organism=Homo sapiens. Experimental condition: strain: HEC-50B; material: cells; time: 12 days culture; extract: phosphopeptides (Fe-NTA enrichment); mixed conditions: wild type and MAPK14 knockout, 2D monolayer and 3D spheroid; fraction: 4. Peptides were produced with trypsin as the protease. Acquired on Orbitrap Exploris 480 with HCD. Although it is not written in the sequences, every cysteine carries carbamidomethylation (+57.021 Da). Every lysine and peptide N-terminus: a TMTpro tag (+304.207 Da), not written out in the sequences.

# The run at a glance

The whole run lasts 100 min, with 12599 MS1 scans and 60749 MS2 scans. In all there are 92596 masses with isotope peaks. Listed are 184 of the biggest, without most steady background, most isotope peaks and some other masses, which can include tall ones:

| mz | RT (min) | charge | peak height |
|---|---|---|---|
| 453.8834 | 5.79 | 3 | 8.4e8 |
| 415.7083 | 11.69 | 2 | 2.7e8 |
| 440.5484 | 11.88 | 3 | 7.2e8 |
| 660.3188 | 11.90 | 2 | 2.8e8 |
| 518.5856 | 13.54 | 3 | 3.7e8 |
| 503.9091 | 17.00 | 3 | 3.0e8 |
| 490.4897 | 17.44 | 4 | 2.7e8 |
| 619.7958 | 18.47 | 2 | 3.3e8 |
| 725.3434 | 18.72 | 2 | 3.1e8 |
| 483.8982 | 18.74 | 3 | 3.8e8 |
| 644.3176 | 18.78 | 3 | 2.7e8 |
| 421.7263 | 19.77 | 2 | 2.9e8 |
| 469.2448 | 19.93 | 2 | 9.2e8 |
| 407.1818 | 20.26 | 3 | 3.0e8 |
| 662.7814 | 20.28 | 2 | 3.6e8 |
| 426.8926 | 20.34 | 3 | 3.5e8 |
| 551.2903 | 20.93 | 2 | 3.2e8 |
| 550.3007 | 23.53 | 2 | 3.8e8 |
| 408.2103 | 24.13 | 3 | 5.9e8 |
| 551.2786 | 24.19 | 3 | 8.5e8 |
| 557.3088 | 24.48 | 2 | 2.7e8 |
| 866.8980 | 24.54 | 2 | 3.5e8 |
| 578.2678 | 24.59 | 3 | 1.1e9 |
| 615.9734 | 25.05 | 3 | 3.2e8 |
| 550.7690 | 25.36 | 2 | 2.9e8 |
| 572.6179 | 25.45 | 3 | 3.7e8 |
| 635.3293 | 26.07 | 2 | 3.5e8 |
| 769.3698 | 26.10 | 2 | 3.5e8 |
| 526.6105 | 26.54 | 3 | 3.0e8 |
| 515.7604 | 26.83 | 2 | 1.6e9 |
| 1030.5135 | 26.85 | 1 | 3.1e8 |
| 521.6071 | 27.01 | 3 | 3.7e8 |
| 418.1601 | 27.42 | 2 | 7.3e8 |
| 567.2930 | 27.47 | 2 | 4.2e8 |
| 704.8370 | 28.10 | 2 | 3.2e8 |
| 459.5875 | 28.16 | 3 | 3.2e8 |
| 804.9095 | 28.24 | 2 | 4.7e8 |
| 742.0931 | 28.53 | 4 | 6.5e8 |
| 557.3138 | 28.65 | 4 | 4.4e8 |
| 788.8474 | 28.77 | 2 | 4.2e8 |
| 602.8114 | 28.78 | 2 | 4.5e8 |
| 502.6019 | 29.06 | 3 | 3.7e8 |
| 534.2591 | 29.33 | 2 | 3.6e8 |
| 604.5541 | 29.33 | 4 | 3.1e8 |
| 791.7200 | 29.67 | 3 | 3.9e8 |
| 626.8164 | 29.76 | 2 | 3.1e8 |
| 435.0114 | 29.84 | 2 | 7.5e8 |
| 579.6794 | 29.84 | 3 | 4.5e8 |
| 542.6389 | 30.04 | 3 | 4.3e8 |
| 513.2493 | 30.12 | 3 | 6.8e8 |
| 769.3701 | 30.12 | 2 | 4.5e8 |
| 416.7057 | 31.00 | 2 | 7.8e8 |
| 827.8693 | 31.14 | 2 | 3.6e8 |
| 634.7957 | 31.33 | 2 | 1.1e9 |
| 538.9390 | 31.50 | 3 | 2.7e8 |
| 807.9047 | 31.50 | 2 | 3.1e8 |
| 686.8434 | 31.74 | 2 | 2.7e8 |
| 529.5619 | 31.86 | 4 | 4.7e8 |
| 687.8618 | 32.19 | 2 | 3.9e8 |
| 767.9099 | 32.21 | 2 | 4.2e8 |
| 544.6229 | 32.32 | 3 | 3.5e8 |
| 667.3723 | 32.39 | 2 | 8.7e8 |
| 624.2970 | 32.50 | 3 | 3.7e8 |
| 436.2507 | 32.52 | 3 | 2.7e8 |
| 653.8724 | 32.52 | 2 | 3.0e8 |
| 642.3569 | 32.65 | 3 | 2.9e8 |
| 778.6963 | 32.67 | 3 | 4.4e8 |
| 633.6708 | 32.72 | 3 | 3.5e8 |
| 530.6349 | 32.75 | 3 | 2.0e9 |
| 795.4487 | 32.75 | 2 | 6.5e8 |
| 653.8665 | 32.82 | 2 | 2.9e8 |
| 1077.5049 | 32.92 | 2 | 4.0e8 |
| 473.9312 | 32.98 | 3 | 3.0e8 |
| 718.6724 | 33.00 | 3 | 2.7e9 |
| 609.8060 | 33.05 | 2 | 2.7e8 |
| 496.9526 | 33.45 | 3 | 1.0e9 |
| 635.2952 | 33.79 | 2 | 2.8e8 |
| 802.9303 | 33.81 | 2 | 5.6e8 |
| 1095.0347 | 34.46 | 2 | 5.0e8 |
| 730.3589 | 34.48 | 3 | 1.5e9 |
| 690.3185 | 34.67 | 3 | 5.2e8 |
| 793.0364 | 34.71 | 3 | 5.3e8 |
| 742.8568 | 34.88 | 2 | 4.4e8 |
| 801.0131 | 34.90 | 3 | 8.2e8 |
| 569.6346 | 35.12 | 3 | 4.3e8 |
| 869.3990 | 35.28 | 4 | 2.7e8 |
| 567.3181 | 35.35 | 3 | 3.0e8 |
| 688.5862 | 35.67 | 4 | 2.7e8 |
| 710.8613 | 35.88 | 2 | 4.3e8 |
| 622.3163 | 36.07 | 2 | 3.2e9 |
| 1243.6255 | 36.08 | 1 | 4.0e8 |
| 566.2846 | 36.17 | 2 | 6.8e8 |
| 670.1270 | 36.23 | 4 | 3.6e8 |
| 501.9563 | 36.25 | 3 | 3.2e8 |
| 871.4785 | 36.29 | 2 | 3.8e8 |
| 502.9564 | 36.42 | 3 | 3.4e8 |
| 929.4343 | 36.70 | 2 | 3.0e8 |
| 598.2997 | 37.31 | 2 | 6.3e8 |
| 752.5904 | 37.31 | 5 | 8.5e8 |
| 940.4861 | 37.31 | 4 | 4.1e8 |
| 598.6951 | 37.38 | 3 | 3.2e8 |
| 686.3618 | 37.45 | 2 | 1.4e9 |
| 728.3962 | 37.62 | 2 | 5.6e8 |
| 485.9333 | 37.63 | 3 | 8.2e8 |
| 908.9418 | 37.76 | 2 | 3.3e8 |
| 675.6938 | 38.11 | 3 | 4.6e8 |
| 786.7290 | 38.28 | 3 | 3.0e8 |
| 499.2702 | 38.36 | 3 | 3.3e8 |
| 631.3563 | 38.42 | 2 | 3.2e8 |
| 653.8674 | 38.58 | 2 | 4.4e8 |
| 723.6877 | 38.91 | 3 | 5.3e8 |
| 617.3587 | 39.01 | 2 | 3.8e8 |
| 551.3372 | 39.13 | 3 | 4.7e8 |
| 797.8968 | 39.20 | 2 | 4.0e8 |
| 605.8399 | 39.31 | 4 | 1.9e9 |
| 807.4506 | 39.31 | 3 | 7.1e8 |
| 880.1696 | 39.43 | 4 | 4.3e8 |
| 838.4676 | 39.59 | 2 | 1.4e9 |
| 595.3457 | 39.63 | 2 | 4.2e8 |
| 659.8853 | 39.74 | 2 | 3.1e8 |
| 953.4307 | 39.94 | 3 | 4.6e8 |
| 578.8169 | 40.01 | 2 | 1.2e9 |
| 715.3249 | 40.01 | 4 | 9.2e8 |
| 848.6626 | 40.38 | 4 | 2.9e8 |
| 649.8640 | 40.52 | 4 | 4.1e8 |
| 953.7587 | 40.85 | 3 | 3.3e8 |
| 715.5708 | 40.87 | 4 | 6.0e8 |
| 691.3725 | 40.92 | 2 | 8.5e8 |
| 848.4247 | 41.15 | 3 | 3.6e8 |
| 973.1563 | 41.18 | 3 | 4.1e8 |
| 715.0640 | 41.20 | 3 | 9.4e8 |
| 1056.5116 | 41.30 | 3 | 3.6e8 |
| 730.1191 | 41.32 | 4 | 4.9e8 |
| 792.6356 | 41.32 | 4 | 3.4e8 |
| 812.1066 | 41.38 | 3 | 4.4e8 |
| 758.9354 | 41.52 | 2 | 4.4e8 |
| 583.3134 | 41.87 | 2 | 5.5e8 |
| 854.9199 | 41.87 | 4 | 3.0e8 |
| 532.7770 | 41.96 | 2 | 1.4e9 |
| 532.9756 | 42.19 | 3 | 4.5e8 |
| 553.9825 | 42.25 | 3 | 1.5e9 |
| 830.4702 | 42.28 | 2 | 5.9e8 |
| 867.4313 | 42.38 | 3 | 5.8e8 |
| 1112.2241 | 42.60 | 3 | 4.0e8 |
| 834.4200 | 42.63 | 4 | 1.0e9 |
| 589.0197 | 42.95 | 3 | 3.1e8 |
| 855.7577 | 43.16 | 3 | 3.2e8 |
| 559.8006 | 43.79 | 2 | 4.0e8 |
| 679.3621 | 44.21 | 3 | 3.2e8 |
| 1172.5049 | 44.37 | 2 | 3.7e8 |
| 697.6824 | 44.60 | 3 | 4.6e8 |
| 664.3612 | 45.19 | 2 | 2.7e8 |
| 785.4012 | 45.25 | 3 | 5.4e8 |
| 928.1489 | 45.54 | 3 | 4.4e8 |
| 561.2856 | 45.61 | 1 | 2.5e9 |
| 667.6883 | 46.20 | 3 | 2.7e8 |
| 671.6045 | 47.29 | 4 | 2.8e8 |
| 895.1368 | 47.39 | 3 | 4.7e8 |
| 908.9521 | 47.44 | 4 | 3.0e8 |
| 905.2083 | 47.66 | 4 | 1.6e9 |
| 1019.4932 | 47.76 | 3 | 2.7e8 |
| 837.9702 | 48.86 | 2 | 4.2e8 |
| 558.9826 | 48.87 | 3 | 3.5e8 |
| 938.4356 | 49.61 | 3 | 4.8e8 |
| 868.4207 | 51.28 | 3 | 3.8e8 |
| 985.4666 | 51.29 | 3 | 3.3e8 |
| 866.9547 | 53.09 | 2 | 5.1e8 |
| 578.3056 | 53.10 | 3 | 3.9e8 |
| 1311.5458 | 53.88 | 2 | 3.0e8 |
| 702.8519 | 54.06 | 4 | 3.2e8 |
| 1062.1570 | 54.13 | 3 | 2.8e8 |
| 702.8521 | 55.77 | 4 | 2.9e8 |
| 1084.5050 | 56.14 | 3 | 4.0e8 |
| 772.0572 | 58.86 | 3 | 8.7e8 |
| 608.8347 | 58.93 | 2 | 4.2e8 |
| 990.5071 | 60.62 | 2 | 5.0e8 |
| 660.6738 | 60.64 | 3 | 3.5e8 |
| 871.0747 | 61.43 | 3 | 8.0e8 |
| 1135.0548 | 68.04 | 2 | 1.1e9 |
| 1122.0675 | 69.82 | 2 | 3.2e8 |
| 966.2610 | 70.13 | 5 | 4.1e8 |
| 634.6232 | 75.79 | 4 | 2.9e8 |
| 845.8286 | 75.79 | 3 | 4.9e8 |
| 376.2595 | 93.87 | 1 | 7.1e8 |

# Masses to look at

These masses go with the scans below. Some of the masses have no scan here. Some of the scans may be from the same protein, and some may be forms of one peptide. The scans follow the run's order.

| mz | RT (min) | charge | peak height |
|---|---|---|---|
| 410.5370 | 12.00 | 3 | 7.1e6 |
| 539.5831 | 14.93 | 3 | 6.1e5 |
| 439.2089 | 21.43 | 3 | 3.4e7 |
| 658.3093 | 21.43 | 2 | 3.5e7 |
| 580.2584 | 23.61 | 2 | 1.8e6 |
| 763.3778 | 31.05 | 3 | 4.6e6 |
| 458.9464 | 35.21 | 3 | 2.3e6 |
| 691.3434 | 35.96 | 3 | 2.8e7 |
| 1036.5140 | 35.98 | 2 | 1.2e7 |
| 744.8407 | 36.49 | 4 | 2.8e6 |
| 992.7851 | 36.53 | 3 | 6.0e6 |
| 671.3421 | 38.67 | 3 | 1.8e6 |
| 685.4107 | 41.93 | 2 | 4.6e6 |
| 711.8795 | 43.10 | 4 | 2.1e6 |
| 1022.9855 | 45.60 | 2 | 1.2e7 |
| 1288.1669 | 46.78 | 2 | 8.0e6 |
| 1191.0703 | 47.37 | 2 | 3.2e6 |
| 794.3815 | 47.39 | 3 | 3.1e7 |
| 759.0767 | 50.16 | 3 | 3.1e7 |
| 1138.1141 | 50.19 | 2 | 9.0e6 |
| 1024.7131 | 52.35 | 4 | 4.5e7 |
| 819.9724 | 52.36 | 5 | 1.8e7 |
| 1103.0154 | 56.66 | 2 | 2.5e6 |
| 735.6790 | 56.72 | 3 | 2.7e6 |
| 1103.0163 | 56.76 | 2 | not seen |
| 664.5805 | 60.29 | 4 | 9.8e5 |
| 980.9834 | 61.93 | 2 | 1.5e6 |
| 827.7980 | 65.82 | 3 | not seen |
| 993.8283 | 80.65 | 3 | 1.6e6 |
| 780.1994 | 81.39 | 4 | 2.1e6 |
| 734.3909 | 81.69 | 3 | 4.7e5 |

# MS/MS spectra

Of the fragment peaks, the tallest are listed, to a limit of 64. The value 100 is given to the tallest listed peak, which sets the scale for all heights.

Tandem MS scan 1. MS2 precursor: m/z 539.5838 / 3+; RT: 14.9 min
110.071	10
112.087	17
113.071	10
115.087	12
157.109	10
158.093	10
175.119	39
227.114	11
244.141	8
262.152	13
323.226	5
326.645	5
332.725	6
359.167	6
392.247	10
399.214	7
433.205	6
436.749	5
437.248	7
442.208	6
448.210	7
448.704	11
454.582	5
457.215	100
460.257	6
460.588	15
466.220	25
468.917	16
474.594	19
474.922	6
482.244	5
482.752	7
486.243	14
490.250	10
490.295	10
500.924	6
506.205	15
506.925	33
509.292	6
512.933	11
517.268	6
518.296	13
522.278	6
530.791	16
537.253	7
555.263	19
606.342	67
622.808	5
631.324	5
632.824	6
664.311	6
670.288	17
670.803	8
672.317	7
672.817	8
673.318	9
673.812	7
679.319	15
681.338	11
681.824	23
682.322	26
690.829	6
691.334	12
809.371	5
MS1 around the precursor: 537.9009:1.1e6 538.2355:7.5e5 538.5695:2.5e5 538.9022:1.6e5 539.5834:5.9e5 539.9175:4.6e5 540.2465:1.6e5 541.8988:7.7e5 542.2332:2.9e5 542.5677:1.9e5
Likeliest peptide: SVDSRDS(+79.97)SHSR 98%
Peak labels:
- 110.071: H immonium
- 112.087: R-NH3 immonium
- 157.109: y(1)-H2O+
- 158.093: y(1)-NH3+
- 175.119: y(1)+
- 244.141: y(2)-H2O+
- 262.152: y(2)+
- 359.167: DSR internal
- 392.247: b(1)+
- 399.214: y(3)+
- 457.215: y(8)-H3PO4++
- 482.752: b(6)++
- 486.243: y(4)+
- 506.205: y(8)++
- 506.925: prec-H3PO4+++
- 517.268: b(7)-H3PO4++
- 555.263: y(5)-H3PO4+
- 606.342: b(3)+
- 670.288: y(6)-H3PO4+

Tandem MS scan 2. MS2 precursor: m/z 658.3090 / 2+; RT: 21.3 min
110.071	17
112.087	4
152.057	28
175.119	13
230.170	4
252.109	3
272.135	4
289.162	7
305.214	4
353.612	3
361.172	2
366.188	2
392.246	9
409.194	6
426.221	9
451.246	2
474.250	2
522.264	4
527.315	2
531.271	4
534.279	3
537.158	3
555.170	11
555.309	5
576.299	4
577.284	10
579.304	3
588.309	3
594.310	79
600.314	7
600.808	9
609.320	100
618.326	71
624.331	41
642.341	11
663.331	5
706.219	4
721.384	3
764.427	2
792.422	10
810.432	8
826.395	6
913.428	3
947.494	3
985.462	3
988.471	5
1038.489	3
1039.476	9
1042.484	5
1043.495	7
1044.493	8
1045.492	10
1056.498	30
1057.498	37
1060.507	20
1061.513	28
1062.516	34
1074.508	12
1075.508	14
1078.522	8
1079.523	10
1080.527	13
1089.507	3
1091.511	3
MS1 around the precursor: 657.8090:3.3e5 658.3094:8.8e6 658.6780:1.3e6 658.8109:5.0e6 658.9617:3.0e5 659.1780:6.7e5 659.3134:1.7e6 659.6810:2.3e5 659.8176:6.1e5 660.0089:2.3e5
Likeliest peptide: SYS(+79.97)PAHNR 99%
Peak labels:
- 110.071: H immonium
- 112.087: R-NH3 immonium
- 175.119: y(1)+
- 252.109: HN internal
- 272.135: y(2)-NH3+
- 289.162: y(2)+
- 305.214: cleaved tag
- 392.246: b(1)+
- 409.194: y(3)-NH3+
- 426.221: y(3)+
- 522.264: b(7)-H3PO4++
- 527.315: a(2)+
- 555.309: b(2)+
- 577.284: y(5)-NH3+
- 594.310: y(5)+
- 609.320: prec-H3PO4++
- 624.331: b(3)-H3PO4+
- 663.331: y(6)-H3PO4+
- 721.384: b(4)-H3PO4+
- 792.422: b(5)-H3PO4+
- 826.395: y(7)-H3PO4+

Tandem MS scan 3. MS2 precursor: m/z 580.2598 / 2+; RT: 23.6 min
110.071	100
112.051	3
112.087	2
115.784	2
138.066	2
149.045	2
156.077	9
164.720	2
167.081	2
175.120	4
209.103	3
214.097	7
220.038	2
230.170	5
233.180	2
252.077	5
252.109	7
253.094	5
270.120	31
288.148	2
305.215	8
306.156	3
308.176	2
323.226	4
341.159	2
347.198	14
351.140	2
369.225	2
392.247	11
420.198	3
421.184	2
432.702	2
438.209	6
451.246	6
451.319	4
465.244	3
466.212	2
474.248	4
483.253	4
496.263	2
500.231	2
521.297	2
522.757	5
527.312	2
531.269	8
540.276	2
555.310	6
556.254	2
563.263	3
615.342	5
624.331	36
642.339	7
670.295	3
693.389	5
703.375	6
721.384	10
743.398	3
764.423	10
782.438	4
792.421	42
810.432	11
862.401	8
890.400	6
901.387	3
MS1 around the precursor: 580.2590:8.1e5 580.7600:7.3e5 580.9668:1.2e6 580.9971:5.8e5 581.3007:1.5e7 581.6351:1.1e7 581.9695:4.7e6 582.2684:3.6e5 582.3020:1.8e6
Relative to scan 2, this peptide measures about 156.10 Da lighter. Recurring here: scan 2's b(1)+ and b(2)+. Shifted by that mass: scan 2's y(3)+ to 270.120 (y(2)+ here), y(5)+ to 438.209 (y(4)+ here).
Likeliest peptide: SYS(+79.97)PAHN 99%
Peak labels:
- 110.071: H immonium
- 209.103: AH internal
- 252.109: y(2)-H2O+
- 253.094: y(2)-NH3+
- 270.120: y(2)+
- 305.215: cleaved tag
- 306.156: PAH internal
- 341.159: y(3)+
- 392.247: b(1)+
- 420.198: y(4)-H2O+
- 421.184: y(4)-NH3+
- 438.209: y(4)+
- 465.244: b(6)-H3PO4++
- 527.312: a(2)+
- 531.269: prec-H3PO4++
- 555.310: b(2)+
- 624.331: b(3)-H3PO4+
- 670.295: y(6)-H3PO4+
- 721.384: b(4)-H3PO4+
- 792.421: b(5)-H3PO4+
- 862.401: a(5)+
- 890.400: b(5)+

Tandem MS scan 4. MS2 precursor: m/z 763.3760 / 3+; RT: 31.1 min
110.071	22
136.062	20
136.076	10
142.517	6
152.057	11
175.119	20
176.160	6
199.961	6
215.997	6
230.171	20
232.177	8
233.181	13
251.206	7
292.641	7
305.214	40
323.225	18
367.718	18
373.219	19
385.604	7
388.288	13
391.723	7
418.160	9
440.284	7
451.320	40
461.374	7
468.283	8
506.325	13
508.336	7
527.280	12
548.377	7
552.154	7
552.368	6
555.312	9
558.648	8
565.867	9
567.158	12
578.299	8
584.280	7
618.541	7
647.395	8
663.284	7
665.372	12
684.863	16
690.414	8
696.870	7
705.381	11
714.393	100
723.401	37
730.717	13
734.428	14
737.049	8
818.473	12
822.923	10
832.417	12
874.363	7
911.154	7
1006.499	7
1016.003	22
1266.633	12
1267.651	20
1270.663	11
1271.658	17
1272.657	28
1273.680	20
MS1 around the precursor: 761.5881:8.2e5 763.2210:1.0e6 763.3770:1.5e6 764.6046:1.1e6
Likeliest peptide: unknown

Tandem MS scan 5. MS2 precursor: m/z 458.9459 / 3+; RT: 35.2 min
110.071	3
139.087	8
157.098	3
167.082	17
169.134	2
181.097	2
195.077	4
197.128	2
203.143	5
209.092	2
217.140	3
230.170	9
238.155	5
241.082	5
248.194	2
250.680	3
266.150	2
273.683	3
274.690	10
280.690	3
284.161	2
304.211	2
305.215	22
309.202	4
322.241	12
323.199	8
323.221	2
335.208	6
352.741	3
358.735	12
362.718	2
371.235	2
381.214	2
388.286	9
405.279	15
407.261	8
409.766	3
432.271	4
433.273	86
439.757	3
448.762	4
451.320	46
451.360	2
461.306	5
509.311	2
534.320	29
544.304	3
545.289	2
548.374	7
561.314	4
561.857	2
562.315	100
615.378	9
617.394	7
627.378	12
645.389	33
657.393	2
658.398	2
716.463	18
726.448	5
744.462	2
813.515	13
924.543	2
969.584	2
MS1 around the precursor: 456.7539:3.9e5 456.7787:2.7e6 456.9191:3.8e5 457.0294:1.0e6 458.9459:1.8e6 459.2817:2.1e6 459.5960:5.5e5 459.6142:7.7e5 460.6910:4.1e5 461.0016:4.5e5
Likeliest peptide: EQPPAPK 90%; alternatively QEPPAPK 5%
Two adjacent residues could be the other way round.
Peak labels for the leading candidate:
- 266.150: PPA internal
- 274.690: y(2)++
- 305.215: cleaved tag
- 358.735: y(4)++
- 407.261: y(5)++
- 451.320: y(1)+
- 534.320: a(2)+
- 544.304: b(2)-H2O+
- 545.289: b(2)-NH3+
- 548.374: y(2)+
- 562.315: b(2)+
- 716.463: y(4)+
- 813.515: y(5)+
- 924.543: y(6)-NH3+

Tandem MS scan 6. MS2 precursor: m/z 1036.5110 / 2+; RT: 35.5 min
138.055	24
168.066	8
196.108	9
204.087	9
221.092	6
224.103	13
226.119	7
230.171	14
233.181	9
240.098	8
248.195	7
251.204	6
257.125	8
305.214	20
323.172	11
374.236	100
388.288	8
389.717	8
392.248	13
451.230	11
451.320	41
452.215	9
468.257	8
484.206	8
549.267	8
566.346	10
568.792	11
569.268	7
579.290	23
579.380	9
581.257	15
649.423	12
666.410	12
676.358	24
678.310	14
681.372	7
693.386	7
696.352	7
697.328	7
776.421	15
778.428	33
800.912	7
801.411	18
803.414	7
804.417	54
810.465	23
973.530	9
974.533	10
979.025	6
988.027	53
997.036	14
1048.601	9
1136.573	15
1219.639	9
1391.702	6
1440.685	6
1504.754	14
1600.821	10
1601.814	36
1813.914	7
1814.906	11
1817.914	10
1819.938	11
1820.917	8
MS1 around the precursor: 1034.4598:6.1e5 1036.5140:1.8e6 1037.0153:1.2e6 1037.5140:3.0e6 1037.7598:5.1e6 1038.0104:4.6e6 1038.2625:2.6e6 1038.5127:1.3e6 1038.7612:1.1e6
Likeliest peptide: S(+79.97)PPSTGSTYGSSQK 90%
Peak labels:
- 305.214: cleaved tag
- 451.320: y(1)+
- 569.268: b(2)+
- 579.380: y(2)+
- 666.410: y(3)+
- 800.912: y(13)++
- 810.465: y(5)+
- 973.530: y(6)+
- 974.533: y(6)+ iso1
- 1600.821: y(13)+

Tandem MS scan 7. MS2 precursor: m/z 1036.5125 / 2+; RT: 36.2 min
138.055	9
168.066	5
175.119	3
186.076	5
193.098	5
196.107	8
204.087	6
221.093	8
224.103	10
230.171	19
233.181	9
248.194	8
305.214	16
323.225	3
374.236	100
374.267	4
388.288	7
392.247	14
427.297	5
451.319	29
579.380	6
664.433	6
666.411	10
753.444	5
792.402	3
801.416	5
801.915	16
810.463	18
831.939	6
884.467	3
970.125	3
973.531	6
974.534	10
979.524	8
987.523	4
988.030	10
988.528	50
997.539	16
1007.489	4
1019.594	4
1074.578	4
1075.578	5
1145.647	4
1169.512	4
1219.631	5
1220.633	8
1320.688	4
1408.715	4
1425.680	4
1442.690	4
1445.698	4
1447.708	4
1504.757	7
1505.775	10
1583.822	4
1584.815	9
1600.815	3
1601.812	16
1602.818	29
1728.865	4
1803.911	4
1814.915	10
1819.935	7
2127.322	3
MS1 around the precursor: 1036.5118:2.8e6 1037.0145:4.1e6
Likeliest peptide: S(+79.97)PPSTGSTYGSSQK 50%; alternatively SPPS(+79.97)TGSTYGSSQK 20%; alternatively SPPST(+79.97)GSTYGSSQK 10%; alternatively SPPSTGS(+79.97)TYGSSQK 10%
The doubt is over which residue is modified.
Peak labels for the leading candidate:
- 305.214: cleaved tag
- 451.319: y(1)+
- 579.380: y(2)+
- 666.411: y(3)+
- 753.444: y(4)+
- 792.402: y(13)-NH3++
- 810.463: y(5)+
- 973.531: y(6)+
- 987.523: prec-H3PO4++
- 1074.578: y(7)+
- 1075.578: y(7)+ iso1
- 1600.815: y(13)+

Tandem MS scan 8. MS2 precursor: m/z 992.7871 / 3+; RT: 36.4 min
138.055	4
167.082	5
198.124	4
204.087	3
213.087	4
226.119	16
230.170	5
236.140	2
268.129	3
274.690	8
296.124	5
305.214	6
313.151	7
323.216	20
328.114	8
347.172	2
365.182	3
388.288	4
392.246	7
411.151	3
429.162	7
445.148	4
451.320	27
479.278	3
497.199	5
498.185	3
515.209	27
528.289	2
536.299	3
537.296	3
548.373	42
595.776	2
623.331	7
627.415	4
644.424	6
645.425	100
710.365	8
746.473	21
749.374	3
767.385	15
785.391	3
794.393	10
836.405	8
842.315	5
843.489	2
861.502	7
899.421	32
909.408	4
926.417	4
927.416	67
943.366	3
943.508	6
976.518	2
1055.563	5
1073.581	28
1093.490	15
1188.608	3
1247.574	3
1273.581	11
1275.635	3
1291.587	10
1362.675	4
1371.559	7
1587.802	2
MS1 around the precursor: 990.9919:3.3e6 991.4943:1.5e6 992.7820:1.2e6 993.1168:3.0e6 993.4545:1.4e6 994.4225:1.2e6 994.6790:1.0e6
Likeliest peptide: SSGSSGCPS(+79.97)PTPQSSDPDDTPPK 98%
Peak labels:
- 198.124: PQ-CO internal
- 213.087: DP internal
- 226.119: PQ internal
- 274.690: y(2)++
- 305.214: cleaved tag
- 313.151: PQS internal
- 323.216: y(3)++
- 328.114: DPD internal
- 392.246: b(1)+
- 429.162: PDDT internal
- 451.320: y(1)+
- 479.278: b(2)+
- 515.209: PQSSD internal
- 528.289: y(7)-H2O++
- 536.299: b(3)+
- 537.296: y(7)++
- 548.373: y(2)+
- 623.331: b(4)+
- 627.415: y(3)-H2O+
- 645.425: y(3)+
- 710.365: b(5)+
- 746.473: y(4)+
- 749.374: b(6)-H2O+
- 767.385: b(6)+
- 785.391: y(12)-H2O++
- 794.393: y(12)++
- 836.405: y(13)-NH3++
- 843.489: y(5)-H2O+
- 861.502: y(5)+
- 899.421: a(7)+
- 909.408: b(7)-H2O+
- 927.416: b(7)+
- 976.518: y(6)+
- 1055.563: y(7)-H2O+
- 1073.581: y(7)+
- 1093.490: b(9)-H3PO4+
- 1188.608: y(8)+
- 1275.635: y(9)+
- 1291.587: b(11)-H3PO4+
- 1362.675: y(10)+
- 1371.559: b(11)-H2O+

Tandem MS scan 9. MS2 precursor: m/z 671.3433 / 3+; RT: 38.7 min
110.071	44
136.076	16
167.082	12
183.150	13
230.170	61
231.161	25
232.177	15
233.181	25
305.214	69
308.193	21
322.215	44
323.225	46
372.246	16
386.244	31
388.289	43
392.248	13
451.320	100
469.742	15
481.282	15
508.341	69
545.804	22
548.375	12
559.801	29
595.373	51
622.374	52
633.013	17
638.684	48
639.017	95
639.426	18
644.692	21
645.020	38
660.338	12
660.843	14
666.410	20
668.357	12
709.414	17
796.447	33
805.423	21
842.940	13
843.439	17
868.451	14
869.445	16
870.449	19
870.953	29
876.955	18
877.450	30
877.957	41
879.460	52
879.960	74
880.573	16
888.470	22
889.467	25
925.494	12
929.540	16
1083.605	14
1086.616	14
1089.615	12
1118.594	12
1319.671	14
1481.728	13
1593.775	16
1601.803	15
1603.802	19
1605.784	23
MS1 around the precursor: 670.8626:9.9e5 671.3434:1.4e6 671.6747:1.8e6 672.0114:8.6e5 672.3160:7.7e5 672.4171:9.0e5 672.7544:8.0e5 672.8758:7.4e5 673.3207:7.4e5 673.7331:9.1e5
Likeliest peptide: RLS(+79.97)QSMESNSGK 99%
Peak labels:
- 231.161: b(1)++
- 305.214: cleaved tag
- 322.215: b(3)-H3PO4++
- 386.244: b(4)-H3PO4++
- 451.320: y(1)+
- 469.742: b(5)-H2O++
- 508.341: y(2)+
- 559.801: b(7)-H3PO4++
- 595.373: y(3)+
- 638.684: prec-H3PO4+++
- 639.017: prec-H3PO4+++ iso1
- 660.338: b(9)-H3PO4++
- 660.843: b(9)-H3PO4++ iso1
- 709.414: y(4)+
- 796.447: y(5)+
- 925.494: y(6)+
- 1118.594: b(7)-H3PO4+
- 1319.671: b(9)-H3PO4+

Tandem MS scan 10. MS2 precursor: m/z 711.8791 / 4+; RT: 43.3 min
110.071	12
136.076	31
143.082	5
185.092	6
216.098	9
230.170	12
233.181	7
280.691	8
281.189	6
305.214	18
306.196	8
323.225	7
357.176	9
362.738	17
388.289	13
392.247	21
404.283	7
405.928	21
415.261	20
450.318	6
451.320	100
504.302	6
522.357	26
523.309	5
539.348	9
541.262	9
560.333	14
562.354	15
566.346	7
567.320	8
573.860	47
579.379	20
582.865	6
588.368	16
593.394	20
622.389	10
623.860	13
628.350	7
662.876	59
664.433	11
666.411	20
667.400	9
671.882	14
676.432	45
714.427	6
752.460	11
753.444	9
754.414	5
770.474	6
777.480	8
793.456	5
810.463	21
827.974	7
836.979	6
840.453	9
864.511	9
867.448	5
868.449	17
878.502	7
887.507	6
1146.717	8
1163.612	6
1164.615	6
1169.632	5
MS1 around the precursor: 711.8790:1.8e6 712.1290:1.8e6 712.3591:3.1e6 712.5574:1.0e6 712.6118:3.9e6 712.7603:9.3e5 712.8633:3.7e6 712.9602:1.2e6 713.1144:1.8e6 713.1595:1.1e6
Against scan 6, this peptide measures about 772.48 Da heavier. The peaks in common include scan 6's y(1)+, y(2)+, y(3)+ and y(5)+.
Likeliest peptide: SPVGKS(+79.97)PPSTGSTYGSSQK 98%
Peak labels:
- 136.076: Y immonium
- 305.214: cleaved tag
- 392.247: b(1)+
- 451.320: y(1)+
- 539.348: b(5)++
- 562.354: y(2)-NH3+
- 573.860: b(6)-H3PO4++
- 579.379: y(2)+
- 588.368: b(3)+
- 622.389: b(7)-H3PO4++
- 666.411: y(3)+
- 714.427: b(9)-H3PO4++
- 753.444: y(4)+
- 754.414: b(9)-H2O++
- 793.456: b(11)-H3PO4++
- 810.463: y(5)+
- 836.979: b(12)-H3PO4++
- 887.507: b(13)-H3PO4++
- 1146.717: b(6)-H3PO4+

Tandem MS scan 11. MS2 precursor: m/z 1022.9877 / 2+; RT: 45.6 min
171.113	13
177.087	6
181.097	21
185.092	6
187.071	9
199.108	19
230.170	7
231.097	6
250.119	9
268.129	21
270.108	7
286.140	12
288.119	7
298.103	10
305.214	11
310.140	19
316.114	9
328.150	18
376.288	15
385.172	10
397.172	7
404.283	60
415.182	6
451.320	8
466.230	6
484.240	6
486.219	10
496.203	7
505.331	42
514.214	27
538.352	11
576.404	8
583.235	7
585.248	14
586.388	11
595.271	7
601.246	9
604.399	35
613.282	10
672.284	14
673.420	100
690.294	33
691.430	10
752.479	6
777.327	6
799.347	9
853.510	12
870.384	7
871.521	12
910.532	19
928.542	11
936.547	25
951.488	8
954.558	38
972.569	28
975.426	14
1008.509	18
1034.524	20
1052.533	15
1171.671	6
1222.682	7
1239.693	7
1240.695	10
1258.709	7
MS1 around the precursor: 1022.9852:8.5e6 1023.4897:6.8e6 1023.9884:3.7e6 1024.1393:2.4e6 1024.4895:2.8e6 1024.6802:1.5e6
Likeliest peptide: VTVS(+79.97)PTTPTSPTEGEAS 60%; alternatively VTVSPT(+79.97)TPTSPTEGEAS 25%; alternatively VTVSPTT(+79.97)PTSPTEGEAS 15%
The doubt is over which residue is modified.
Peak labels for the leading candidate:
- 171.113: PT-CO internal
- 177.087: y(2)+
- 181.097: PT-H2O internal
- 185.092: SP internal
- 187.071: EG internal
- 199.108: PT internal
- 231.097: TE internal
- 268.129: PTS-H2O internal
- 286.140: PTS internal
- 288.119: y(3)-H2O+
- 298.103: EGE-H2O internal
- 305.214: cleaved tag
- 310.140: PTE-H2O internal
- 316.114: EGE internal
- 328.150: PTE internal
- 376.288: a(1)+
- 385.172: PTEG internal
- 404.283: b(1)+
- 415.182: SPTE internal
- 484.240: PTSPT internal
- 505.331: b(2)+
- 514.214: PTEGE internal
- 576.404: a(3)+
- 585.248: PTEGEA internal
- 586.388: b(3)-H2O+
- 604.399: b(3)+
- 613.282: PTSPTE internal
- 672.284: y(7)-H2O+
- 673.420: b(4)-H3PO4+
- 690.294: y(7)+
- 777.327: y(8)+
- 871.521: b(6)-H3PO4+
- 951.488: b(6)-H2O+
- 972.569: b(7)-H3PO4+
- 975.426: y(10)+
- 1052.533: b(7)-H2O+

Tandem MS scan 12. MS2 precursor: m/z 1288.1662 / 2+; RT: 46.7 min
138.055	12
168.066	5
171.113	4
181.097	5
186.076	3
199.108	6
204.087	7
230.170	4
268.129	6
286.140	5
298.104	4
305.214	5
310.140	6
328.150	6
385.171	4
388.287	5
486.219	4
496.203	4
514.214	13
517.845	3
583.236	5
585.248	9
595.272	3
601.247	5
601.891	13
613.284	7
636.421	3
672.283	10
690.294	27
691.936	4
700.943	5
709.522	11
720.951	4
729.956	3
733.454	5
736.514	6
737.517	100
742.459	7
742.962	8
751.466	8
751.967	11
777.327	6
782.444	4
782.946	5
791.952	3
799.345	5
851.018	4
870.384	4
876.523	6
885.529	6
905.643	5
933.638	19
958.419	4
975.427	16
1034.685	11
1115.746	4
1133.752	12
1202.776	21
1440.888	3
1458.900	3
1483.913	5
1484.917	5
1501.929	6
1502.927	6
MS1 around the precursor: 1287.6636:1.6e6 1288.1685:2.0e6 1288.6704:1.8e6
Likeliest peptide: KPVTVS(+79.97)PTTPTSPTEGEAS isolated at M+1 90%
Peak labels:
- 171.113: PT-CO internal
- 181.097: PT-H2O internal
- 199.108: PT internal
- 268.129: PTS-H2O internal
- 286.140: PTS internal
- 305.214: cleaved tag
- 310.140: PTE-H2O internal
- 328.150: PTE internal
- 385.171: PTEG internal
- 514.214: PTEGE internal
- 585.248: PTEGEA internal
- 613.284: PTSPTE internal
- 672.283: y(7)-H2O+
- 690.294: y(7)+
- 709.522: a(1)+
- 737.517: b(1)+
- 751.466: b(9)-H3PO4++
- 751.967: b(9)-H3PO4++ iso1
- 777.327: y(8)+
- 905.643: a(3)+
- 933.638: b(3)+
- 975.427: y(10)+
- 1034.685: b(4)+
- 1115.746: b(5)-H2O+
- 1133.752: b(5)+
- 1202.776: b(6)-H3PO4+
- 1501.929: b(9)-H3PO4+
- 1502.927: b(9)-H3PO4+ iso1

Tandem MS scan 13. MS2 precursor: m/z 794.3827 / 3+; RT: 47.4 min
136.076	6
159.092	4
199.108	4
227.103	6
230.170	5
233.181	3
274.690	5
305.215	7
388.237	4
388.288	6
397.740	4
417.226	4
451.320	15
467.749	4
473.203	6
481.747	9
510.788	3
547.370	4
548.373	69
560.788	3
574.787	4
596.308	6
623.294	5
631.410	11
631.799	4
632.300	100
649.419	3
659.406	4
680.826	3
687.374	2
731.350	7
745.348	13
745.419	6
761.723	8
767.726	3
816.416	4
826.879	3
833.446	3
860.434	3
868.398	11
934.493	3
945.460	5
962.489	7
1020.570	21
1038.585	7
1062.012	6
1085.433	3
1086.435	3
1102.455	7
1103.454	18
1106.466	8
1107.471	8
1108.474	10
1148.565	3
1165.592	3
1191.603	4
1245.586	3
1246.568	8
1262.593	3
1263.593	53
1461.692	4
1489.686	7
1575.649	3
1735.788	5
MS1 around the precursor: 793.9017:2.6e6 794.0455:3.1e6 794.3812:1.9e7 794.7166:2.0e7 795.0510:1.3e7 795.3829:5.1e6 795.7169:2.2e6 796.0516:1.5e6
Likeliest peptide: NREEEWDPEYT(+79.97)PK 99%
Peak labels:
- 136.076: Y immonium
- 159.092: W immonium
- 199.108: PE-CO internal
- 227.103: PE internal
- 274.690: y(2)++
- 305.215: cleaved tag
- 397.740: y(4)-H3PO4++
- 417.226: b(4)++
- 451.320: y(1)+
- 481.747: b(5)++
- 510.788: y(6)-H3PO4++
- 548.373: y(2)+
- 574.787: b(6)++
- 623.294: b(7)-H2O++
- 631.410: y(3)-H3PO4+
- 632.300: b(7)++
- 680.826: b(8)++
- 687.374: b(3)-NH3+
- 745.348: b(9)++
- 761.723: prec-H3PO4+++
- 816.416: b(4)-NH3+
- 826.879: b(10)++
- 833.446: b(4)+
- 868.398: b(11)-H3PO4++
- 934.493: a(5)+
- 945.460: b(5)-NH3+
- 962.489: b(5)+
- 1020.570: y(6)-H3PO4+
- 1148.565: b(6)+
- 1245.586: b(7)-H2O+
- 1246.568: b(7)-NH3+
- 1263.593: b(7)+
- 1461.692: a(9)+
- 1489.686: b(9)+
- 1735.788: b(11)-H3PO4+

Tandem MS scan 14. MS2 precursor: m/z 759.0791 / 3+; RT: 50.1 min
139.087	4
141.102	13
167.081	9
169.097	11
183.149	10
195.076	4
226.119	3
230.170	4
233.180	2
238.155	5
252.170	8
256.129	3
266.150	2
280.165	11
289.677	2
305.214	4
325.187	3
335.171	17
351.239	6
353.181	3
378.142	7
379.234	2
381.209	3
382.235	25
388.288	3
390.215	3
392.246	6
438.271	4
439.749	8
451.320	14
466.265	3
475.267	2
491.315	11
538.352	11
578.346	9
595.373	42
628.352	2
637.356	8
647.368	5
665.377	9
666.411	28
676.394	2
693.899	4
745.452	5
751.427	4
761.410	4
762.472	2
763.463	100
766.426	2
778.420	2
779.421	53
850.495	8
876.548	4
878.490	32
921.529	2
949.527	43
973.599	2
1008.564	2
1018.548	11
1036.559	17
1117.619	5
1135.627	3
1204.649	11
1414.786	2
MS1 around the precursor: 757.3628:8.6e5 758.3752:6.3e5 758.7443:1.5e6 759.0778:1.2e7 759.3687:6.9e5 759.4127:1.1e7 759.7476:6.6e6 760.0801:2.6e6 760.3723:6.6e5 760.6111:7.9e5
Likeliest peptide: SVSSNVASVS(+79.97)PIPAGSK 99%
Peak labels:
- 141.102: PA-CO internal
- 169.097: PA internal
- 226.119: PAG internal
- 289.677: y(3)-NH3++
- 305.214: cleaved tag
- 378.142: S(+79.97)PI internal
- 379.234: PIPA internal
- 382.235: y(5)++
- 392.246: b(1)+
- 451.320: y(1)+
- 491.315: b(2)+
- 538.352: y(2)+
- 578.346: b(3)+
- 595.373: y(3)+
- 647.368: b(4)-H2O+
- 665.377: b(4)+
- 666.411: y(4)+
- 745.452: y(5)-H2O+
- 751.427: a(5)+
- 761.410: b(5)-H2O+
- 763.463: y(5)+
- 779.421: b(5)+
- 850.495: a(6)+
- 876.548: y(6)+
- 878.490: b(6)+
- 921.529: a(7)+
- 949.527: b(7)+
- 973.599: y(7)+
- 1008.564: a(8)+
- 1018.548: b(8)-H2O+
- 1036.559: b(8)+
- 1117.619: b(9)-H2O+
- 1135.627: b(9)+
- 1204.649: b(10)-H3PO4+
- 1414.786: b(12)-H3PO4+

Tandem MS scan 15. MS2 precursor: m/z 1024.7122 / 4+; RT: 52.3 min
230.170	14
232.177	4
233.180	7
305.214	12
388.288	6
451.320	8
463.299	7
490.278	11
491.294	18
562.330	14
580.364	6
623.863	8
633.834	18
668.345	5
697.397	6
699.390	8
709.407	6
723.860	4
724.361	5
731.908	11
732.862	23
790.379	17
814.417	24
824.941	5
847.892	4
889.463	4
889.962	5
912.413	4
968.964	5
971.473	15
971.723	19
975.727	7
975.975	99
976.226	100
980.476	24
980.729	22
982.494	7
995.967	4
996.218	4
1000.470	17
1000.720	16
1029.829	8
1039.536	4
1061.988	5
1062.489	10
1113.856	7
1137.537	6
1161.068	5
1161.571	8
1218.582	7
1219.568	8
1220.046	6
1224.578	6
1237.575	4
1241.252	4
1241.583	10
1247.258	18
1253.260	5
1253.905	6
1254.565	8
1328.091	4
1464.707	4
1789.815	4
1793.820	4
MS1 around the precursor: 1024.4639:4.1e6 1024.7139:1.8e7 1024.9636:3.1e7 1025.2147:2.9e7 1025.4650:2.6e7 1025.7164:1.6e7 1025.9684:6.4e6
Likeliest peptide: WAHDKFS(+79.97)GEEGEIEDDES(+79.97)GTENREEK 90%; alternatively WAHDKFS(+79.97)GEEGEIEDDESGT(+79.97)ENREEK 10%
The doubt is over which residue is modified.
Peak labels for the leading candidate:
- 305.214: cleaved tag
- 451.320: y(1)+
- 463.299: a(1)+
- 490.278: y(5)++
- 491.294: b(1)+
- 562.330: b(2)+
- 580.364: y(2)+
- 623.863: b(5)++
- 633.834: y(8)++
- 668.345: y(9)-H3PO4++
- 697.397: b(6)++
- 699.390: b(3)+
- 709.407: y(3)+
- 731.908: b(7)-H3PO4++
- 732.862: y(10)-H3PO4++
- 790.379: y(11)-H3PO4++
- 814.417: b(4)+
- 824.941: b(9)-H3PO4++
- 847.892: y(12)-H3PO4++
- 889.463: b(10)-H3PO4++
- 889.962: b(10)-H3PO4++ iso1
- 912.413: y(13)-H3PO4++
- 968.964: y(14)-H3PO4++
- 982.494: b(12)-H3PO4++
- 1061.988: y(16)-H3PO4++
- 1062.489: y(16)-H3PO4++ iso1
- 1161.068: b(15)-H3PO4++
- 1161.571: b(15)-H3PO4++ iso1
- 1218.582: b(16)-H3PO4++

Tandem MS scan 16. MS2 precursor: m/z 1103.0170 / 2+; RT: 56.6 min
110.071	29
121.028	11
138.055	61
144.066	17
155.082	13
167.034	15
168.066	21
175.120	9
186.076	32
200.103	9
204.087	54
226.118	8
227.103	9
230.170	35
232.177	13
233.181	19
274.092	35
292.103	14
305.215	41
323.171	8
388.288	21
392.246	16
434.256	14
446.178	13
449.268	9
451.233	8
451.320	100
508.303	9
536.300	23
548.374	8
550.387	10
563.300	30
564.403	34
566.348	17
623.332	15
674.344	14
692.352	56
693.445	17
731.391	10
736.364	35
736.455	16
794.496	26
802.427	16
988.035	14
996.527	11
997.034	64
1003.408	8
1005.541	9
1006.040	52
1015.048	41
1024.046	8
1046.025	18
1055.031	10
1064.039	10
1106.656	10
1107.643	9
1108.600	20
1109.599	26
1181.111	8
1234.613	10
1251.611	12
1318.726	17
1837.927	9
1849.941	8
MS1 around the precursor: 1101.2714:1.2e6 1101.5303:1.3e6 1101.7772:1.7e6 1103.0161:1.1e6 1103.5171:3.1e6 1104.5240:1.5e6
Likeliest peptide: SGSSS(+79.97)PDS(+79.97)EITELK 98%
Peak labels:
- 305.215: cleaved tag
- 392.246: b(1)+
- 449.268: b(2)+
- 451.320: y(1)+
- 508.303: a(3)+
- 536.300: b(3)+
- 564.403: y(2)+
- 623.332: b(4)+
- 692.352: b(5)-H3PO4+
- 693.445: y(3)+
- 794.496: y(4)+

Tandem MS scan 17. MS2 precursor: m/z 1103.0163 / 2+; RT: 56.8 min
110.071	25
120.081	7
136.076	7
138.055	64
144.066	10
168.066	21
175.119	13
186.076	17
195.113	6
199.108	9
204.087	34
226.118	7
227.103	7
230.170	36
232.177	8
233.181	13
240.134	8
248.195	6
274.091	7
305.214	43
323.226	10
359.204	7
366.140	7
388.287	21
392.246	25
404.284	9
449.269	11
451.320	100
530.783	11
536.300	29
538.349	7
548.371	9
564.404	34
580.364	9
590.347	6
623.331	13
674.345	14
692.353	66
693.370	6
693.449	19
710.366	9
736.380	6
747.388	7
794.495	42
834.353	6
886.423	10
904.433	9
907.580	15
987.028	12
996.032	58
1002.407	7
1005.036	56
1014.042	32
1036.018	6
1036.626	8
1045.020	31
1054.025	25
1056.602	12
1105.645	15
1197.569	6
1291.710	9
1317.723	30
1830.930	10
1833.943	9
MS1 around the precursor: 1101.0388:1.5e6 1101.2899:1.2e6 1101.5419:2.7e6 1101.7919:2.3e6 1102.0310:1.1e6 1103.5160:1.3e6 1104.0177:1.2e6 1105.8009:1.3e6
The same precursor as scan 16 and at about the same time. Shared peaks include that scan's b(1)+, b(2)+, b(3)+, b(4)+, y(1)+, y(2)+, y(3)+ and y(4)+.
Likeliest peptide: SGSSS(+79.97)PDS(+79.97)EITELK 99%
Peak labels:
- 305.214: cleaved tag
- 392.246: b(1)+
- 449.269: b(2)+
- 451.320: y(1)+
- 536.300: b(3)+
- 564.404: y(2)+
- 623.331: b(4)+
- 692.353: b(5)-H3PO4+
- 693.449: y(3)+
- 794.495: y(4)+
- 904.433: b(7)-H3PO4+
- 907.580: y(5)+
- 1002.407: b(7)+
- 1036.626: y(6)+
- 1054.025: prec-H3PO4++
- 1105.645: y(7)-H3PO4+
- 1317.723: y(9)-H3PO4+

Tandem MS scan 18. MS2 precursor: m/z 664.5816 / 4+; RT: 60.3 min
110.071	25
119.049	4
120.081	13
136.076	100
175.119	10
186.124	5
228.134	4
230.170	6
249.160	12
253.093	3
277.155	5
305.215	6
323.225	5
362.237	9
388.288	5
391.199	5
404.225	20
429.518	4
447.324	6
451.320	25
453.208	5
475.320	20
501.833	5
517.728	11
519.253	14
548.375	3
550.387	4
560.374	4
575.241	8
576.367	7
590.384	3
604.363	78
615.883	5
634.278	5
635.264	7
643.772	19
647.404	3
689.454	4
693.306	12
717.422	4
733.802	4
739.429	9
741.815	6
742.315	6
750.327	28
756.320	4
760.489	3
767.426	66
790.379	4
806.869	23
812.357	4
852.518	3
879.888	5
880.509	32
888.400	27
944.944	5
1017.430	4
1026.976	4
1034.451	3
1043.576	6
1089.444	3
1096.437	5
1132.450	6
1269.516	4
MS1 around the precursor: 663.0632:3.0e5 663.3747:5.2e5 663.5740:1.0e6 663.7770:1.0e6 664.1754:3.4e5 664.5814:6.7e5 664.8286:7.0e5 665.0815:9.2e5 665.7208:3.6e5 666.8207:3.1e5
Likeliest peptide: GLEYLYLNVHDEDRDDQTR 99%
Peak labels:
- 110.071: H immonium
- 136.076: Y immonium
- 175.119: y(1)+
- 228.134: LN internal
- 249.160: YL-CO internal
- 253.093: HD internal
- 277.155: YL internal
- 305.215: cleaved tag
- 362.237: b(1)+
- 391.199: YLN internal
- 404.225: y(3)+
- 429.518: y(10)+++
- 447.324: a(2)+
- 453.208: y(7)++
- 475.320: b(2)+
- 517.728: y(8)++
- 519.253: y(4)+
- 575.241: y(9)++
- 576.367: a(3)+
- 604.363: b(3)+
- 634.278: y(5)+
- 635.264: y(10)-NH3++
- 643.772: y(10)++
- 693.306: y(11)++
- 739.429: a(4)+
- 741.815: y(12)-NH3++
- 742.315: y(12)-NH3++ iso1
- 750.327: y(12)++
- 767.426: b(4)+
- 790.379: y(6)+
- 806.869: y(13)++
- 852.518: a(5)+
- 879.888: y(14)-NH3++
- 880.509: b(5)+
- 888.400: y(14)++
- 944.944: y(15)++
- 1017.430: y(8)-NH3+
- 1034.451: y(8)+
- 1043.576: b(6)+
- 1132.450: y(9)-NH3+
- 1269.516: y(10)-NH3+

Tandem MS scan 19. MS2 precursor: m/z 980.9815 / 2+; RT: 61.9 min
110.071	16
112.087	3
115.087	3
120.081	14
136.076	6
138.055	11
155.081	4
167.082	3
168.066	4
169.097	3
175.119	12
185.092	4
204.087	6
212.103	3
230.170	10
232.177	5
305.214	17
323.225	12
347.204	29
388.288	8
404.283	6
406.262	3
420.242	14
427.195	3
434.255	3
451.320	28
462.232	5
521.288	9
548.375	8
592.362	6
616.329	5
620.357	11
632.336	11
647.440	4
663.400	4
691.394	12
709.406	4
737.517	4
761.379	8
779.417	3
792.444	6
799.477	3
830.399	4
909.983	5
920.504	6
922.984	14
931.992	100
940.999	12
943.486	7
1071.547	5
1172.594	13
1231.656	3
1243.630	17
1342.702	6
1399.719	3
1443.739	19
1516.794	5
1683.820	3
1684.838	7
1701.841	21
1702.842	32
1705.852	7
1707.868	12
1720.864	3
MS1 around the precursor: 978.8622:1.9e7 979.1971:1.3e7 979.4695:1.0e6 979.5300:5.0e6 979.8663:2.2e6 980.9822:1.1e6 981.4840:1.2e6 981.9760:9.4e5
Likeliest peptide: DTVATQLS(+79.97)EAVDATR 99%
Peak labels:
- 112.087: R-NH3 immonium
- 175.119: y(1)+
- 305.214: cleaved tag
- 347.204: y(3)+
- 420.242: b(1)+
- 462.232: y(4)+
- 521.288: b(2)+
- 592.362: a(3)+
- 620.357: b(3)+
- 632.336: y(6)+
- 663.400: a(4)+
- 691.394: b(4)+
- 761.379: y(7)+
- 792.444: b(5)+
- 830.399: y(8)-H3PO4+
- 920.504: b(6)+
- 931.992: prec-H3PO4++
- 943.486: y(9)-H3PO4+
- 1071.547: y(10)-H3PO4+
- 1172.594: y(11)-H3PO4+
- 1231.656: b(9)-H3PO4+
- 1243.630: y(12)-H3PO4+
- 1342.702: y(13)-H3PO4+
- 1443.739: y(14)-H3PO4+
- 1516.794: b(12)-H3PO4+

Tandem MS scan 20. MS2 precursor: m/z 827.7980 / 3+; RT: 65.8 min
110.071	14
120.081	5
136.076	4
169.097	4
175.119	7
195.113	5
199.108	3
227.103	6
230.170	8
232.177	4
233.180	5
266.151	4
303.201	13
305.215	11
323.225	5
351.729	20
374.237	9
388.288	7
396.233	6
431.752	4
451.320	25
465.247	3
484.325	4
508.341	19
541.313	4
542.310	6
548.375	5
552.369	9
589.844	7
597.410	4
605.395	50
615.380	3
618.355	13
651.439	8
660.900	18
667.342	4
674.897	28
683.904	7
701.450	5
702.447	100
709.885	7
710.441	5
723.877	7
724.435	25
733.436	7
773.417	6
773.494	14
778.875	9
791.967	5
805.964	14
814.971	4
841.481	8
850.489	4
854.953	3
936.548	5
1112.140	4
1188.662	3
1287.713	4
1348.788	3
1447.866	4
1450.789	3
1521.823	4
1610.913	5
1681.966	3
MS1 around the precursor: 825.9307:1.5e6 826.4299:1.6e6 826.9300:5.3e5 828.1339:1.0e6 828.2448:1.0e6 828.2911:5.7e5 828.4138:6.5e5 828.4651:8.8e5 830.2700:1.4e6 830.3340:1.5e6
Likeliest peptide: S(+79.97)GKWEGLVYAPPGK 99%
Peak labels:
- 136.076: Y immonium
- 169.097: AP internal
- 195.113: PP internal
- 266.151: APP internal
- 303.201: y(3)++
- 305.215: cleaved tag
- 351.729: y(4)++
- 451.320: y(1)+
- 508.341: y(2)+
- 589.844: b(5)-H3PO4++
- 605.395: y(3)+
- 618.355: b(6)-H3PO4++
- 667.342: b(6)++
- 674.897: b(7)-H3PO4++
- 702.447: y(4)+
- 724.435: b(8)-H3PO4++
- 773.417: b(8)++
- 805.964: b(9)-H3PO4++
- 841.481: b(10)-H3PO4++
- 854.953: b(9)++
- 936.548: y(6)+
- 1348.788: b(7)-H3PO4+
- 1447.866: b(8)-H3PO4+
- 1610.913: b(9)-H3PO4+
- 1681.966: b(10)-H3PO4+

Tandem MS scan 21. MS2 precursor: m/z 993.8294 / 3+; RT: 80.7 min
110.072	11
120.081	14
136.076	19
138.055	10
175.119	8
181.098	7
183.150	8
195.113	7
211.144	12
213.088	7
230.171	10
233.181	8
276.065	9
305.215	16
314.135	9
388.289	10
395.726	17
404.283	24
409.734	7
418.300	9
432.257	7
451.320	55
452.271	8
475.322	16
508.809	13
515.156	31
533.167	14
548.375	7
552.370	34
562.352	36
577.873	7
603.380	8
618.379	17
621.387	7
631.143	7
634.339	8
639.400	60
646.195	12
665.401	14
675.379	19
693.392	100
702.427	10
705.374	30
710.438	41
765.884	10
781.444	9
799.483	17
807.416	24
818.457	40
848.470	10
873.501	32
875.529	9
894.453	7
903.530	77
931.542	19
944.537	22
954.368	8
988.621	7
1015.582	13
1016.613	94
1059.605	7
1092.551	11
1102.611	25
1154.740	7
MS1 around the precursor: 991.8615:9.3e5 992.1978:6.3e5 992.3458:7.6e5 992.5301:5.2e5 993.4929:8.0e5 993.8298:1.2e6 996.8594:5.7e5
Likeliest peptide: VASMPLISS(+79.97)TCDMVSAAYASTK isolated at M+1 60%; alternatively VASMPLIS(+79.97)STCDMVSAAYASTK isolated at M+1 20%; alternatively VASMPLISST(+79.97)CDMVSAAYASTK isolated at M+1 20%
The doubt is over which residue is modified.
Peak labels for the leading candidate:
- 136.076: Y immonium
- 183.150: PL-CO internal
- 211.144: PL internal
- 276.065: CD internal
- 305.215: cleaved tag
- 404.283: b(1)+
- 451.320: y(1)+
- 475.322: b(2)+
- 552.370: y(2)+
- 562.352: b(3)+
- 621.387: y(3)-H2O+
- 639.400: y(3)+
- 665.401: a(4)+
- 675.379: b(4)-H2O+
- 693.392: b(4)+
- 710.438: y(4)+
- 873.501: y(5)+
- 903.530: b(6)+
- 944.537: y(6)+
- 988.621: a(7)+
- 1015.582: y(7)+
- 1016.613: b(7)+
- 1102.611: y(8)+

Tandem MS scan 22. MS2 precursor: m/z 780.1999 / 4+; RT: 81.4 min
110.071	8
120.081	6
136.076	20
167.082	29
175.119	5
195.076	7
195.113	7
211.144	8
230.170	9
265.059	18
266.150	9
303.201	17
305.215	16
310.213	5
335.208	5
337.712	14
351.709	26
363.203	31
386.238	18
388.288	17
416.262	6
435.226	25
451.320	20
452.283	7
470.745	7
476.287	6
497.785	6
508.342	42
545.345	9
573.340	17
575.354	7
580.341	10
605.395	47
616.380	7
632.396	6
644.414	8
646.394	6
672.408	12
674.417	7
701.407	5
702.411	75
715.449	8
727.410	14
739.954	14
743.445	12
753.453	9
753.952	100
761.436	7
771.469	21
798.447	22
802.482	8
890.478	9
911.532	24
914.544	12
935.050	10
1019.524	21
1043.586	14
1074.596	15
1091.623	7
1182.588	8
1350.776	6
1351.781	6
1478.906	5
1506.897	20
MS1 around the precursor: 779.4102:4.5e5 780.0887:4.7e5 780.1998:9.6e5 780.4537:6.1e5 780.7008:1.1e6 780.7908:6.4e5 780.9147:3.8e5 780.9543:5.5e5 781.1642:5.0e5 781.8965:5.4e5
Likeliest peptide: FGAFALYKPPPAPLVAPS(+79.97)PGK 99%
Peak labels:
- 120.081: F immonium
- 136.076: Y immonium
- 195.113: PP internal
- 211.144: PL internal
- 265.059: PS(+79.97) internal
- 266.150: PPA internal
- 303.201: y(3)++
- 305.215: cleaved tag
- 310.213: PLV internal
- 337.712: y(4)-H3PO4++
- 363.203: PPPA internal
- 386.238: y(5)-H3PO4++
- 435.226: y(5)++
- 451.320: y(1)+
- 452.283: b(1)+
- 470.745: y(6)++
- 476.287: PPAPL internal
- 508.342: y(2)+
- 573.340: PPPAPL internal
- 575.354: PPAPLV internal
- 580.341: b(3)+
- 605.395: y(3)+
- 674.417: y(4)-H3PO4+
- 727.410: b(4)+
- 753.952: b(8)++
- 771.469: y(5)-H3PO4+
- 798.447: b(5)+
- 802.482: b(9)++
- 911.532: b(6)+
- 935.050: b(12)++
- 1074.596: b(7)+
- 1478.906: a(8)+
- 1506.897: b(8)+

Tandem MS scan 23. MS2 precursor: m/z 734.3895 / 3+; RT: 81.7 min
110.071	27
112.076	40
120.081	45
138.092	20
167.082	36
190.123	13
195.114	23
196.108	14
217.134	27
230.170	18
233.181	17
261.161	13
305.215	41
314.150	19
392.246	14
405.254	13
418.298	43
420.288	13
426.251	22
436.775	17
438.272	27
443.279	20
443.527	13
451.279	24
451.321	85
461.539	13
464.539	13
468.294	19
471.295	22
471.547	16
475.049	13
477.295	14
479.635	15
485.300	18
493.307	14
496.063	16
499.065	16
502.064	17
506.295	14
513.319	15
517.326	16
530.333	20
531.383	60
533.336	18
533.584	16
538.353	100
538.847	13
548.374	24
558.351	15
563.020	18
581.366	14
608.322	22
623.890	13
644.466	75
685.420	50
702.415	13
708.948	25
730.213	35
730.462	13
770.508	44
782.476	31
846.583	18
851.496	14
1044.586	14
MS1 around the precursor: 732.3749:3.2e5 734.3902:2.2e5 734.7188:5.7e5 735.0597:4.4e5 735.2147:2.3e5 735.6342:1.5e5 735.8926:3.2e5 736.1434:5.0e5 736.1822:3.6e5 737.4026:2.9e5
Likeliest peptide: LLLGS(+79.97)PSSLS(+79.97)PFSK 95%
Peak labels:
- 120.081: F immonium
- 305.215: cleaved tag
- 418.298: b(1)+
- 426.251: y(5)-H3PO4++
- 451.321: y(1)+
- 531.383: b(2)+
- 538.353: y(2)+
- 644.466: b(3)+
- 685.420: y(3)+
- 770.508: b(5)-H3PO4+
- 782.476: y(4)+
- 851.496: y(5)-H3PO4+

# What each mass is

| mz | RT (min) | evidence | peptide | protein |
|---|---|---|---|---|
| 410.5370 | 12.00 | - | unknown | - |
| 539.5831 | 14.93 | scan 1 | SVDSRDS(+79.97)SHSR | THRAP3 |
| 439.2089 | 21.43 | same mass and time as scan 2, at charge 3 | SYS(+79.97)PAHNR | THRAP3 |
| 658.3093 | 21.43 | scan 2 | SYS(+79.97)PAHNR | THRAP3 |
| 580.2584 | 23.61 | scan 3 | SYS(+79.97)PAHN | THRAP3 |
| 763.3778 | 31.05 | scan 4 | unknown | - |
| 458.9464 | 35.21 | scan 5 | EQPPAPK | STK3 |
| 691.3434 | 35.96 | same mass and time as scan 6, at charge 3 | S(+79.97)PPSTGSTYGSSQK | THRAP3 |
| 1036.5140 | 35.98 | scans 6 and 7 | S(+79.97)PPSTGSTYGSSQK | THRAP3 |
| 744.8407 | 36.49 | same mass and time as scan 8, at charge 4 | SSGSSGCPS(+79.97)PTPQSSDPDDTPPK | CBX6 |
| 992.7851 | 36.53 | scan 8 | SSGSSGCPS(+79.97)PTPQSSDPDDTPPK | CBX6 |
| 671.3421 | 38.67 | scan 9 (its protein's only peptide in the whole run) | RLS(+79.97)QSMESNSGK | DENND2A (rests on one peptide) |
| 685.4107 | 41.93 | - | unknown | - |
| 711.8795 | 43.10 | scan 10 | SPVGKS(+79.97)PPSTGSTYGSSQK | THRAP3 |
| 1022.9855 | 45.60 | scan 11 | VTVS(+79.97)PTTPTSPTEGEAS (site uncertain) | DYNC1LI1 |
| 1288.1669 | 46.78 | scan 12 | KPVTVS(+79.97)PTTPTSPTEGEAS isolated at M+1 | DYNC1LI1 |
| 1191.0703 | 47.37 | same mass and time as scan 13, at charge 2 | NREEEWDPEYT(+79.97)PK | THRAP3 |
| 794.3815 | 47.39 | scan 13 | NREEEWDPEYT(+79.97)PK | THRAP3 |
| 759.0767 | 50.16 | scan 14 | SVSSNVASVS(+79.97)PIPAGSK | DYNC1LI1 |
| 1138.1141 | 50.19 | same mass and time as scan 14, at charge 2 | SVSSNVASVS(+79.97)PIPAGSK | DYNC1LI1 |
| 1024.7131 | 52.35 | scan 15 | WAHDKFS(+79.97)GEEGEIEDDES(+79.97)GTENREEK (site uncertain) | THRAP3 |
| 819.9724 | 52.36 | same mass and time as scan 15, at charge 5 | WAHDKFS(+79.97)GEEGEIEDDES(+79.97)GTENREEK (site uncertain) | THRAP3 |
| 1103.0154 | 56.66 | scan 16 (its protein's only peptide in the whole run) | SGSSS(+79.97)PDS(+79.97)EITELK | CTPS1 (rests on one peptide) |
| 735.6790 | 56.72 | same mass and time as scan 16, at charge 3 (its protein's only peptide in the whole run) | SGSSS(+79.97)PDS(+79.97)EITELK | CTPS1 (rests on one peptide) |
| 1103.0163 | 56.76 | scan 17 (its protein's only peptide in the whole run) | SGSSS(+79.97)PDS(+79.97)EITELK | CTPS1 (rests on one peptide) |
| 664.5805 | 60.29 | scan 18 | GLEYLYLNVHDEDRDDQTR | DYNC1LI1 |
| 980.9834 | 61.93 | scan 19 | DTVATQLS(+79.97)EAVDATR | PLIN3 |
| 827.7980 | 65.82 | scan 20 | S(+79.97)GKWEGLVYAPPGK | THRAP3 |
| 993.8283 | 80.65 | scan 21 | VASMPLISS(+79.97)TCDMVSAAYASTK isolated at M+1 (site uncertain) | PLIN3 |
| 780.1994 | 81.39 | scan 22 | FGAFALYKPPPAPLVAPS(+79.97)PGK | CBX6 |
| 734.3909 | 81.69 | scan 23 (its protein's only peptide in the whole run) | LLLGS(+79.97)PSSLS(+79.97)PFSK | BCL11A (rests on one peptide) |

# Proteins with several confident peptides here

- Scans 1, 2, 3, 6, 7, 10, 13, 15 and 20: 8 peptides of Thyroid hormone receptor-associated protein 3 (THRAP3, Q9Y2W1). These scans cover residues 53-60, 315-333, 468-481, 740-750, 864-876 and 922-947 of its 955 residues.
- Scans 8 and 22: 2 peptides of Chromobox protein homolog 6 (CBX6, O95503). These scans cover residues 229-249 and 272-294 of its 412 residues.
- Scans 11, 12, 14 and 18: 4 peptides of Cytoplasmic dynein 1 light intermediate chain 1 (DYNC1LI1, Q9Y6G9). These scans cover residues 98-116, 412-428 and 505-523 of its 523 residues.
- Scans 19 and 21: 2 peptides of Perilipin-3 (PLIN3, O60664). These scans cover residues 29-50 and 141-155 of its 434 residues.